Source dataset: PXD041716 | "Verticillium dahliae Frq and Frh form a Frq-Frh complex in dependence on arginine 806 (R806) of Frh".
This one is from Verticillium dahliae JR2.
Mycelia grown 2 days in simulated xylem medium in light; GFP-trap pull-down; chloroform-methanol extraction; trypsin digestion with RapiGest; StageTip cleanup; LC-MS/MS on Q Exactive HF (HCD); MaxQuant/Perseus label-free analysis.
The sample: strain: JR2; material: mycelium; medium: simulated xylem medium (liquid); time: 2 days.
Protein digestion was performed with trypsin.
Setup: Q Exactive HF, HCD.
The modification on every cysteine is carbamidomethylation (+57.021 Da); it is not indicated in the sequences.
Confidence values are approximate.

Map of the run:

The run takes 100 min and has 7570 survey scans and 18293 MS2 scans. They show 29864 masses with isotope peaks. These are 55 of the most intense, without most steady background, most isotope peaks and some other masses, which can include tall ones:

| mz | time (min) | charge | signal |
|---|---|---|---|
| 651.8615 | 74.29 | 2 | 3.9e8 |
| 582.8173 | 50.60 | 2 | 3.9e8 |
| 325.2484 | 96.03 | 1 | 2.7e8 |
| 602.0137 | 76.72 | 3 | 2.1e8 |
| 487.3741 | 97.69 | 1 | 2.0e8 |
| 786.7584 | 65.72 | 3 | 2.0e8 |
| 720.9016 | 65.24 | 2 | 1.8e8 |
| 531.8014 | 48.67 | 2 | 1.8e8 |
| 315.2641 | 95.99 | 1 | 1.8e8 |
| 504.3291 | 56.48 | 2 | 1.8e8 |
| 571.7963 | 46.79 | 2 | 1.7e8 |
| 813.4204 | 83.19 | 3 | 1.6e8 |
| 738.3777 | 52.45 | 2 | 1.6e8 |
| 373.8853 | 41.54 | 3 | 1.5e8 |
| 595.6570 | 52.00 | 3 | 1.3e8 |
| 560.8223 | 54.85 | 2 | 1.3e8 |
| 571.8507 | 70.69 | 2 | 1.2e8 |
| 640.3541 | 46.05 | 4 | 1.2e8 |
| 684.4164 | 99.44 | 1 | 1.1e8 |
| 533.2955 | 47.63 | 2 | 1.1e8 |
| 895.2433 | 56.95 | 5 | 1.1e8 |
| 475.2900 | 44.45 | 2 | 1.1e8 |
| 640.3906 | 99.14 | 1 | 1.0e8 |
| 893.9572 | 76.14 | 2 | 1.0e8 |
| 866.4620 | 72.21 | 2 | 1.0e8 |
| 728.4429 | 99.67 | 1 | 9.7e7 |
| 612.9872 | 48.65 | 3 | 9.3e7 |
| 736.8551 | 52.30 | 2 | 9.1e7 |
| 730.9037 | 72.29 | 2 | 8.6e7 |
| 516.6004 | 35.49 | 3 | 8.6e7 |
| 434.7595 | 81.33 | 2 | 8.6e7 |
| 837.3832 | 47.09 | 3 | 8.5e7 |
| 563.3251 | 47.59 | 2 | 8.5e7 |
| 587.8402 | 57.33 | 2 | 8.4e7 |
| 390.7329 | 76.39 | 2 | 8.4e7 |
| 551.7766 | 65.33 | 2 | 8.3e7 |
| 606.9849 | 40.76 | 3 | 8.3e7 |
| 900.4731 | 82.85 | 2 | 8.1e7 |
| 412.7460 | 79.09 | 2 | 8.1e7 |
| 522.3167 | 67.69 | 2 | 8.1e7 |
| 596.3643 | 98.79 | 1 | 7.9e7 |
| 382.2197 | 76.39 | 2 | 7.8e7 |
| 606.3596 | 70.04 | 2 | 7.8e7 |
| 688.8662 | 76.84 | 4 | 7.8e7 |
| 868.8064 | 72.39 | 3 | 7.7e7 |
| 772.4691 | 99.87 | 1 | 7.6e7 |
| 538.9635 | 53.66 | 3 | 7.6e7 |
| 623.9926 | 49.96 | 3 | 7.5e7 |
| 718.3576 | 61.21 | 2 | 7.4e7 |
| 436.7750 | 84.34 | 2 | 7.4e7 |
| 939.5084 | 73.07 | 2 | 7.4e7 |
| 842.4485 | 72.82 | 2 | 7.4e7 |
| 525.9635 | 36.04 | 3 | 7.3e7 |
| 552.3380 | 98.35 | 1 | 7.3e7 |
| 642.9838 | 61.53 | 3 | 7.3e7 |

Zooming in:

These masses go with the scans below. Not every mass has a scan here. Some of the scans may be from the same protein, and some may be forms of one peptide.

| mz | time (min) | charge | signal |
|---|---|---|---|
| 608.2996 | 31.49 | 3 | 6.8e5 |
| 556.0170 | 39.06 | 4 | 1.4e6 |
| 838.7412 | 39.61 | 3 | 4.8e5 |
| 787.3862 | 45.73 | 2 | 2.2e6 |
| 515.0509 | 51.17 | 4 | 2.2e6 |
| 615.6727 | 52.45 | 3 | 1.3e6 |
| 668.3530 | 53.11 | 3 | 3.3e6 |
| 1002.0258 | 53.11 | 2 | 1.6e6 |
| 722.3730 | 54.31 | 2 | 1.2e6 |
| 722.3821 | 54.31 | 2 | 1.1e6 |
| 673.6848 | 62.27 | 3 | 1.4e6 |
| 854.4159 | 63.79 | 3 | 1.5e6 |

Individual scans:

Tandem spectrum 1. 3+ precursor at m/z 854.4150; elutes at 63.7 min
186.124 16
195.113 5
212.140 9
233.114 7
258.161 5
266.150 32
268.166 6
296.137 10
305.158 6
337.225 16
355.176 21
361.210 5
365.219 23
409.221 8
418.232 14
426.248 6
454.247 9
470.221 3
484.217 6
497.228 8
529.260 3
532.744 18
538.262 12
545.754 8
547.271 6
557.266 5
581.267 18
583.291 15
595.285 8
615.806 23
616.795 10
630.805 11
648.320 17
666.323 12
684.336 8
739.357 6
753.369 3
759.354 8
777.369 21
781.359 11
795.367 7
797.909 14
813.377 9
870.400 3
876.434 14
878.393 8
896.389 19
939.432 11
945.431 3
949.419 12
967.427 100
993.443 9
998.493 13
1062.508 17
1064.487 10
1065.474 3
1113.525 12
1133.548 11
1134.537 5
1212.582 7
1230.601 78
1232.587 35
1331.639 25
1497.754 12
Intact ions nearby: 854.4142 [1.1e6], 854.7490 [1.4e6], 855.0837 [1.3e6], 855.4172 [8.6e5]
Match: GTHLEGWDAPPAVPAWVETEGKDV (confidence 0.99)
Assigned peaks:
mz,ion
233.114,y2 +DV
361.210,y3 +K
418.232,y4 +G
547.271,y5 +E
648.320,y6 +T
777.369,y7 +E
876.434,y8 +V
1062.508,y9 +W
1133.548,y10 +A
1230.601,y11 +P
615.806,y11²⁺
1497.754,y14 +PAV
797.909,y15²⁺ +P
296.137,b3 +GTH
409.221,b4 +L
538.262,b5 +E
595.285,b6 +G
781.359,b7 +W
896.389,b8 +D
967.427,b9 +A
484.217,b9²⁺
1064.487,b10 +P
532.744,b10²⁺
581.267,b11²⁺ +P
1232.587,b12 +A
616.795,b12²⁺
1331.639,b13 +V
666.323,b13²⁺
529.260,y5-H2O
759.354,y7-H2O
1212.582,y11-H2O
878.393,b8-H2O
949.419,b9-H2O
753.369,a7
939.432,a9
186.124,internal GK
195.113,internal PP
266.150,internal APP
268.166,internal PAV
355.176,internal PAW
365.219,internal PPAV
454.247,internal VPAW
583.291,internal PAWVE
684.336,internal PAWVET

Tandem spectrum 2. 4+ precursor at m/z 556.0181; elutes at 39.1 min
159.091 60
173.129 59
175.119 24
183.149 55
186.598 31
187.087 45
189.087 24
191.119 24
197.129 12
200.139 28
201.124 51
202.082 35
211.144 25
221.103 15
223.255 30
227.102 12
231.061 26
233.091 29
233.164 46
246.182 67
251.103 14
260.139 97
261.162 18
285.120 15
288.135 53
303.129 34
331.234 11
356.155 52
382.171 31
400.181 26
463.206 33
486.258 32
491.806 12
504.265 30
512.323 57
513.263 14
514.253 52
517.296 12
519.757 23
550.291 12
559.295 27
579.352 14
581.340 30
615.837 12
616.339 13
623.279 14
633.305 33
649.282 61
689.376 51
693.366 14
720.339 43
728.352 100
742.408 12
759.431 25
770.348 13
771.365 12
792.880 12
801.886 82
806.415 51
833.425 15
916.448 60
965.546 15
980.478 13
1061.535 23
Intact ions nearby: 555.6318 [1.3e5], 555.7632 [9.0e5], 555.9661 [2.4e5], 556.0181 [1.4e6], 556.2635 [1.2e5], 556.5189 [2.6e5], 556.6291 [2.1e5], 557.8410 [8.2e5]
Match: YDDTNPEKEEEKYFTAIK at M+1 (confidence 0.80)
Assigned peaks:
mz,ion
331.234,y3 +AIK
579.352,y5 +FT
742.408,y6 +Y
693.366,y11²⁺
806.415,y13²⁺ +PE
251.103,a2

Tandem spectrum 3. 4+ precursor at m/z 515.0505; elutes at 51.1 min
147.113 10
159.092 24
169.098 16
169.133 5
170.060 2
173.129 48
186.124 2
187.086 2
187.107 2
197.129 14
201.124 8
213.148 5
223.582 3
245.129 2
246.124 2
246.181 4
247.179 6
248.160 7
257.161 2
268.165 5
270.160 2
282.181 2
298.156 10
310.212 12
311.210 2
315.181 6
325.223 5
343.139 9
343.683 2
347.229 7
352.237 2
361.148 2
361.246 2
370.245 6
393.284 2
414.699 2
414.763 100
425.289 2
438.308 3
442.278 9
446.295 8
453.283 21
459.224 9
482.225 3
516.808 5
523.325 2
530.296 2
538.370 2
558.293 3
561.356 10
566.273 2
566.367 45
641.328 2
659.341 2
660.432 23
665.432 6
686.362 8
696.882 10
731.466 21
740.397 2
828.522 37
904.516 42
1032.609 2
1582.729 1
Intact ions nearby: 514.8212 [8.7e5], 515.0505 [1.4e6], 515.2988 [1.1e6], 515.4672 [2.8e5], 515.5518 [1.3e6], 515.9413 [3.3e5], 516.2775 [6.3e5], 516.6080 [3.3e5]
Match: AGKPVLVSSWKPFVDVTVK (confidence 0.99)
Assigned peaks:
mz,ion
147.113,y1 +K
246.181,y2 +V
347.229,y3 +T
446.295,y4 +V
904.516,y8
1032.609,y9 +K
516.808,y9²⁺
696.882,y12²⁺ +SSW
257.161,b3 +AGK
453.283,b5 +PV
566.367,b6 +L
665.432,b7 +V
169.098,b4-NH3²⁺
425.289,a5
538.370,a6
310.212,internal PVL
325.223,internal KPV
343.139,internal SSW-H2O
361.148,internal SSW
438.308,internal KPVL
459.224,internal PFVD
558.293,internal PFVDV
659.341,internal PFVDVT
159.092,imm(W)

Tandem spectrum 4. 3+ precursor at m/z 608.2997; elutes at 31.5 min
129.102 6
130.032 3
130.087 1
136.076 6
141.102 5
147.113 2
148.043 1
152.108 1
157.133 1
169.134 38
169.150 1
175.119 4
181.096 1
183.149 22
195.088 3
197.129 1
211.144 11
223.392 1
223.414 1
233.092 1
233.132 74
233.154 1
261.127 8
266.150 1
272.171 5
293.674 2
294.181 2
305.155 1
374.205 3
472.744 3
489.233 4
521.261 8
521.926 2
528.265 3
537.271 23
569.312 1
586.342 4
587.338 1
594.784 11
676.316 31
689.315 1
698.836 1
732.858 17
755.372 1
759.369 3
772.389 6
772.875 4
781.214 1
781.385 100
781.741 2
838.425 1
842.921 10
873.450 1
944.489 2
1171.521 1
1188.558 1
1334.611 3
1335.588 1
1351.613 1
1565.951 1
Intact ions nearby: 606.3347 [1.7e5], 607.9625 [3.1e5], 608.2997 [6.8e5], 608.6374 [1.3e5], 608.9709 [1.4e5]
Match: M[Oxidation]LPLYDEATGEGTRPR at M+1 (confidence 0.99)
Assigned peaks:
mz,ion
175.119,y1 +R
272.171,y2 +P
586.342,y5 +GTR
293.674,y5²⁺
873.450,y8 +TGE
944.489,y9 +A
472.744,y9²⁺
537.271,y10²⁺ +E
1188.558,y11 +D
594.784,y11²⁺
1351.613,y12 +Y
676.316,y12²⁺
732.858,y13²⁺ +L
781.385,y14²⁺ +P
521.261,y14³⁺
261.127,b2 +M[Oxidation]L
569.312,y5-NH3
755.372,y7-NH3
528.265,y10-H2O²⁺
1171.521,y11-NH3
1334.611,y12-NH3
772.875,y14-NH3²⁺
197.129,b2-CH4SO
294.181,b3-CH4SO
233.132,a2
183.149,internal LP-CO
211.144,internal LP
374.205,internal PLY
489.233,internal PLYD
689.315,internal PLYDEA
136.076,imm(Y)

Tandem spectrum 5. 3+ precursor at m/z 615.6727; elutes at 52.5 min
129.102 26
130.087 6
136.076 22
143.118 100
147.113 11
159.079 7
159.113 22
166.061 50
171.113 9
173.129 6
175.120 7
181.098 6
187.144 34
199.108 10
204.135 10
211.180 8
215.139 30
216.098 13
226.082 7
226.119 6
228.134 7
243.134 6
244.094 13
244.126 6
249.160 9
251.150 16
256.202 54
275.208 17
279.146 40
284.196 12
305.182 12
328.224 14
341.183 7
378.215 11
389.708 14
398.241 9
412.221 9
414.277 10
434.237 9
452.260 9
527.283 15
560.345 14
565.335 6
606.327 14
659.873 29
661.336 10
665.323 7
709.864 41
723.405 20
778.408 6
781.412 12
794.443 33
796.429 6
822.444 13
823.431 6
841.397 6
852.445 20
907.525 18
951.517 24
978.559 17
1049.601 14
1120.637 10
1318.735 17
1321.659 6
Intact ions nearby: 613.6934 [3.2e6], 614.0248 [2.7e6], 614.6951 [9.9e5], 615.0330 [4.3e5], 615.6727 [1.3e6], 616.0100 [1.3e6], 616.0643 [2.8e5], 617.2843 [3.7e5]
Match: TILVPPETATPNWHLR (confidence 0.90)
Assigned peaks:
mz,ion
175.120,y1 +R
822.444,y6
1321.659,y11
661.336,y11²⁺
709.864,y12²⁺ +P
215.139,b2 +TI
328.224,b3 +L
1120.637,b11
187.144,a2

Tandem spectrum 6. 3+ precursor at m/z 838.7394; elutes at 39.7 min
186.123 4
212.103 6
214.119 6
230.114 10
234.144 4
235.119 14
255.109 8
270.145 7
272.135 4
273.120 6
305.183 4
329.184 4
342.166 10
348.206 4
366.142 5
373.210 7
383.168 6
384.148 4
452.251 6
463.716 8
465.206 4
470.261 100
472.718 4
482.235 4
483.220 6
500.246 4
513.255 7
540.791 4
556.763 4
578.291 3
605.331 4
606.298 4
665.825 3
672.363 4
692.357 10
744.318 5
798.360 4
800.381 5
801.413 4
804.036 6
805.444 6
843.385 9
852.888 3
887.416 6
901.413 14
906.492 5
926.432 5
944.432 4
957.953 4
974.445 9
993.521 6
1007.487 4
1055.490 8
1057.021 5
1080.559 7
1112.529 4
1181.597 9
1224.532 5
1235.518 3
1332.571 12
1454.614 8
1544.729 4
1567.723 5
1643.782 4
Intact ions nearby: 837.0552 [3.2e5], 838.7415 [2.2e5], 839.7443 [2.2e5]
Match: GNTQVVLPHLTESYSSSQDPPEK at M+1 (confidence 0.99)
Assigned peaks:
mz,ion
373.210,y3 +PEK
470.261,y4 +P
800.381,y7 +SQD
887.416,y8 +S
974.445,y9 +S
1224.532,y11 +SY
1454.614,y13 +TE
1567.723,y14 +L
852.888,y15²⁺ +H
901.413,y16²⁺ +P
957.953,y17²⁺ +L
1007.487,y18²⁺ +V
1057.021,y19²⁺ +V
273.120,b3 +GNT
500.246,b5 +QV
452.251,y4-H2O
1112.529,y20-NH3²⁺
255.109,b3-H2O
383.168,b4-H2O
384.148,b4-NH3
482.235,b5-H2O
483.220,b5-NH3
212.103,internal TQ-H2O
230.114,internal TQ
235.119,internal PH
329.184,internal TQV
348.206,internal LPH
578.291,internal PHLTE

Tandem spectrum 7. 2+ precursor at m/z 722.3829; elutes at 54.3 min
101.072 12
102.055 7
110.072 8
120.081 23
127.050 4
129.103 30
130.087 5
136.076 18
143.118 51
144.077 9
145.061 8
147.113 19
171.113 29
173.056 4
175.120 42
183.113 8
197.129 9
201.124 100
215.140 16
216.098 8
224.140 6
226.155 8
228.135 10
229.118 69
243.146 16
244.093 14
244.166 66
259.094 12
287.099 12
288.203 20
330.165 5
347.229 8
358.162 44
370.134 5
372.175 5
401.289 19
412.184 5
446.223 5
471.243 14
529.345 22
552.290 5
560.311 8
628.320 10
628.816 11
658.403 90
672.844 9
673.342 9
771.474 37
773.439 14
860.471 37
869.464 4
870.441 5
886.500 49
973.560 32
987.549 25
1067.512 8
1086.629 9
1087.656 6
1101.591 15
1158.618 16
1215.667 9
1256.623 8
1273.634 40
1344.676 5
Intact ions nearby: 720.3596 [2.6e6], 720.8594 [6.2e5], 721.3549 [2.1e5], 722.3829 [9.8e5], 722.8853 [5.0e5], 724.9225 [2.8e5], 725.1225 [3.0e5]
Match: VAN[Deamidated]GNTDIEQLLR (confidence 0.99)
Assigned peaks:
mz,ion
175.120,y1 +R
288.203,y2 +L
401.289,y3 +L
529.345,y4 +Q
771.474,y6 +IE
886.500,y7 +D
987.549,y8 +T
1101.591,y9 +N
1158.618,y10 +G
1273.634,y11 +N[Deamidated]
1344.676,y12 +A
672.844,y12²⁺
171.113,b2 +VA
1256.623,y11-NH3
628.320,y11-H2O²⁺
628.816,y11-NH3²⁺
143.118,a2
244.093,internal AN[Deamidated]G
287.099,internal N[Deamidated]GN
330.165,internal TDI
358.162,internal DIE
101.072,imm(Q)
102.055,imm(E)
673.342,y12²⁺+i

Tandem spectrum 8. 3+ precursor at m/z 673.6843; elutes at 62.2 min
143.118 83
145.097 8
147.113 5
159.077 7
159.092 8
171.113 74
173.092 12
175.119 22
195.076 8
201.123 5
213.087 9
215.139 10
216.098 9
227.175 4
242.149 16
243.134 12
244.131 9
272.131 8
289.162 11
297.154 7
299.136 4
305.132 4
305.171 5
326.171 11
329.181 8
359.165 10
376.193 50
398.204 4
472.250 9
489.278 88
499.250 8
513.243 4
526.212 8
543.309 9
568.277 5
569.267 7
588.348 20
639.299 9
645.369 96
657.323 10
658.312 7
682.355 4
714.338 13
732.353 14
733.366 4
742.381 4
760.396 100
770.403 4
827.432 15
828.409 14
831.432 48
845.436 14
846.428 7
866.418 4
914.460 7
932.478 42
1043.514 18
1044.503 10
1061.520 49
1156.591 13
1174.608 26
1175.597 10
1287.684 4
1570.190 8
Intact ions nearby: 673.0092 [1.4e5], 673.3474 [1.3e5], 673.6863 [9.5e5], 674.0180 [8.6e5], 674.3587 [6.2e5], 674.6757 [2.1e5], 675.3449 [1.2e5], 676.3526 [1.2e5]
Match: AVASSTNTLIETADGVLSNR (confidence 0.99)
Assigned peaks:
mz,ion
175.119,y1 +R
289.162,y2 +N
376.193,y3 +S
489.278,y4 +L
588.348,y5 +V
645.369,y6 +G
760.396,y7 +D
831.432,y8 +A
932.478,y9 +T
1061.520,y10 +E
1174.608,y11 +I
1287.684,y12 +L
171.113,b2 +AV
242.149,b3 +A
329.181,b4 +S
732.353,b8
845.436,b9 +L
359.165,y3-NH3
472.250,y4-NH3
742.381,y7-H2O
1043.514,y10-H2O
1044.503,y10-NH3
1156.591,y11-H2O
398.204,b5-H2O
499.250,b6-H2O
714.338,b8-H2O
827.432,b9-H2O
828.409,b9-NH3
143.118,a2
145.097,internal TA-CO
159.077,internal AS
173.092,internal TA
201.123,internal LS
215.139,internal TL
216.098,internal TN
227.175,internal LI
243.134,internal IE

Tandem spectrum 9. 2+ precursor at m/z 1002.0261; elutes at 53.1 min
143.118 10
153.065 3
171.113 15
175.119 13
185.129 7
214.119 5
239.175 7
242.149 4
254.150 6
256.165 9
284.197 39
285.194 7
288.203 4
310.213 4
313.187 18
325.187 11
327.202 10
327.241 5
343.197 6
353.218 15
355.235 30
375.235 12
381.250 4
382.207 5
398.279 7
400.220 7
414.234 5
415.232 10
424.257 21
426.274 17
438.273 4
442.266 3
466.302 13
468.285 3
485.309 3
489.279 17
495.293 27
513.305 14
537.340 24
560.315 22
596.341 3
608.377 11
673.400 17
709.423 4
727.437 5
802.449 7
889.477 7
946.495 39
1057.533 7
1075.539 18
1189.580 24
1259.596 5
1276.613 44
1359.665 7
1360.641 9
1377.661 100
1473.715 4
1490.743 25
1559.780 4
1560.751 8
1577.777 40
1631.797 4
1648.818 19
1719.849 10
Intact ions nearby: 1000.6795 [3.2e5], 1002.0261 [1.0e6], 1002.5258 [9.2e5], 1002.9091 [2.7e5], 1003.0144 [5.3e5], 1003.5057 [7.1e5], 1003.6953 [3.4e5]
Match: AVIAASITSNEGSELANSIR (confidence 0.99)
Assigned peaks:
mz,ion
175.119,y1 +R
288.203,y2 +I
375.235,y3 +S
489.279,y4 +N
560.315,y5 +A
673.400,y6 +L
802.449,y7 +E
889.477,y8 +S
946.495,y9 +G
1075.539,y10 +E
1189.580,y11 +N
1276.613,y12 +S
1377.661,y13 +T
1490.743,y14 +I
1577.777,y15 +S
1648.818,y16 +A
1719.849,y17 +A
171.113,b2 +AV
284.197,b3 +I
355.235,b4 +A
426.274,b5 +A
513.305,b6 +S
727.437,b8 +IT
1259.596,y12-NH3
1360.641,y13-NH3
1473.715,y14-NH3
1559.780,y15-H2O
1560.751,y15-NH3
1631.797,y16-NH3
495.293,b6-H2O
608.377,b7-H2O
709.423,b8-H2O
143.118,a2
327.241,a4
398.279,a5
485.309,a6
185.129,internal IA
256.165,internal IAA
343.197,internal IAAS

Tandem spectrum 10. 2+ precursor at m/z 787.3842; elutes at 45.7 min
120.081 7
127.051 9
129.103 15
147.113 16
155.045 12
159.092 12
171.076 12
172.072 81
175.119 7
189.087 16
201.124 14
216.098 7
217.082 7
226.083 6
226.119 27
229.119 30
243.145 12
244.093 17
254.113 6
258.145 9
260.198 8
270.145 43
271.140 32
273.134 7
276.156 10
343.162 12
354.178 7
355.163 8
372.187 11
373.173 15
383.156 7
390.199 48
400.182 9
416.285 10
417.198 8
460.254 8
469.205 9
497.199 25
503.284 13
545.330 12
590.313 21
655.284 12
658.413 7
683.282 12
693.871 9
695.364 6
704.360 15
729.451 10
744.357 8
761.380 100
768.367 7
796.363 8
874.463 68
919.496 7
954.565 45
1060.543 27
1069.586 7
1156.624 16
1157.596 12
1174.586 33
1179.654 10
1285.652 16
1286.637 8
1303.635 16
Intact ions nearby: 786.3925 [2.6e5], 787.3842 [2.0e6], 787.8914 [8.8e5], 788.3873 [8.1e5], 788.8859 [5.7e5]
Match: GNVENWLGNSINEK (confidence 0.99)
Assigned peaks:
mz,ion
147.113,y1 +K
276.156,y2 +E
390.199,y3 +N
503.284,y4 +I
590.313,y5 +S
704.360,y6 +N
761.380,y7 +G
874.463,y8 +L
1060.543,y9 +W
1174.586,y10 +N
1303.635,y11 +E
172.072,b2 +GN
271.140,b3 +V
400.182,b4 +E
129.103,y1-H2O
258.145,y2-H2O
372.187,y3-H2O
373.173,y3-NH3
744.357,y7-NH3
155.045,b2-NH3
254.113,b3-NH3
383.156,b4-NH3
497.199,b5-NH3
683.282,b6-NH3
796.363,b7-NH3
243.145,a3
201.124,internal SI
216.098,internal EN-CO
226.083,internal EN-H2O
229.119,internal VE
244.093,internal EN
343.162,internal NVE
159.092,imm(W)

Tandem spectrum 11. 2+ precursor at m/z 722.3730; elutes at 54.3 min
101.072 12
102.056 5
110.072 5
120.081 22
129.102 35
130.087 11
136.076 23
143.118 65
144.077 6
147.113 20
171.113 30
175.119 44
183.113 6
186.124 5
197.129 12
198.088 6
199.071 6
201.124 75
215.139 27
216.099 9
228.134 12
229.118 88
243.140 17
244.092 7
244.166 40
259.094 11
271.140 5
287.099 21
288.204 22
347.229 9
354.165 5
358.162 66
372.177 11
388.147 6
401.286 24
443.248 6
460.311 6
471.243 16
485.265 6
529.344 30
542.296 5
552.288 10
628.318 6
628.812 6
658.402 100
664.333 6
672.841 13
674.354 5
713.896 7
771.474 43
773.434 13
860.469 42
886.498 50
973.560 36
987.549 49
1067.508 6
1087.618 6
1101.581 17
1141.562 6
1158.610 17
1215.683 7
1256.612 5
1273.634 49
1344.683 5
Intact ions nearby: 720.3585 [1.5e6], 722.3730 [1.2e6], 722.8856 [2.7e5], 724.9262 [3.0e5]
Same precursor as scan 7 and at about the same time. Shared peaks include scan 7's y6, y7, y8, y9, y10, y11, y12 and y12²⁺.
Match: VAN[Deamidated]GNTDIEQLLR (confidence 0.99)
Assigned peaks:
mz,ion
175.119,y1 +R
288.204,y2 +L
401.286,y3 +L
529.344,y4 +Q
771.474,y6 +IE
886.498,y7 +D
987.549,y8 +T
1101.581,y9 +N
1158.610,y10 +G
1273.634,y11 +N[Deamidated]
1344.683,y12 +A
672.841,y12²⁺
171.113,b2 +VA
485.265,y8-H2O²⁺
542.296,y9-H2O²⁺
1256.612,y11-NH3
628.318,y11-H2O²⁺
628.812,y11-NH3²⁺
664.333,y12-NH3²⁺
143.118,a2
244.092,internal AN[Deamidated]G
287.099,internal N[Deamidated]GN
358.162,internal DIE
388.147,internal N[Deamidated]GNT
101.072,imm(Q)
102.056,imm(E)

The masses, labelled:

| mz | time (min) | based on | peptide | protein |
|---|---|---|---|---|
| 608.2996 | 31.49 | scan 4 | M[Oxidation]LPLYDEATGEGTRPR at M+1 | DUF2264 domain-containing protein (A0AA44WH39) |
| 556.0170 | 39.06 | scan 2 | YDDTNPEKEEEKYFTAIK at M+1 (uncertain) | glutamine--tRNA ligase (A0A444RZL4), if the peptide is right |
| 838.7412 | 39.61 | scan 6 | GNTQVVLPHLTESYSSSQDPPEK at M+1 | Ubiquitin-activating enzyme E1 1 (A0A444S8R7) |
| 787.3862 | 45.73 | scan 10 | GNVENWLGNSINEK | DUF2264 domain-containing protein (A0AA44WH39) |
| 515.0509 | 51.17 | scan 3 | AGKPVLVSSWKPFVDVTVK | DUF2264 domain-containing protein (A0AA44WH39) |
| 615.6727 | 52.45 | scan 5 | TILVPPETATPNWHLR | DUF2264 domain-containing protein (A0AA44WH39) |
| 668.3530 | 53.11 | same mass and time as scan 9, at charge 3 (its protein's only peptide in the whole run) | AVIAASITSNEGSELANSIR | H/ACA ribonucleoprotein complex subunit 2 (A0A2J8E0K2) (rests on one peptide) |
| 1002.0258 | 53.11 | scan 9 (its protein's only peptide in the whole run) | AVIAASITSNEGSELANSIR | H/ACA ribonucleoprotein complex subunit 2 (A0A2J8E0K2) (rests on one peptide) |
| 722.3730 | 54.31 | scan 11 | VAN[Deamidated]GNTDIEQLLR | Uncharacterized protein (A0A2J8DQX3) |
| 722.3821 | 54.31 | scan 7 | VAN[Deamidated]GNTDIEQLLR | Uncharacterized protein (A0A2J8DQX3) |
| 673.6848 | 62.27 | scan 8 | AVASSTNTLIETADGVLSNR | Uncharacterized protein (A0A2J8DQX3) |
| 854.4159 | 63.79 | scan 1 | GTHLEGWDAPPAVPAWVETEGKDV | DUF2264 domain-containing protein (A0AA44WH39) |

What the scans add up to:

- Scans 1, 3, 4, 5 and 10: 5 peptides of DUF2264 domain-containing protein (BJF96_g5949, A0AA44WH39). These scans cover residues 150-163, 477-511, 540-555 and 647-670 of its 670 residues.
- Scans 7, 8 and 11: 2 peptides of Uncharacterized protein (BJF96_g8706, A0A2J8DQX3). These scans cover residues 581-593 and 915-934 of its 1050 residues.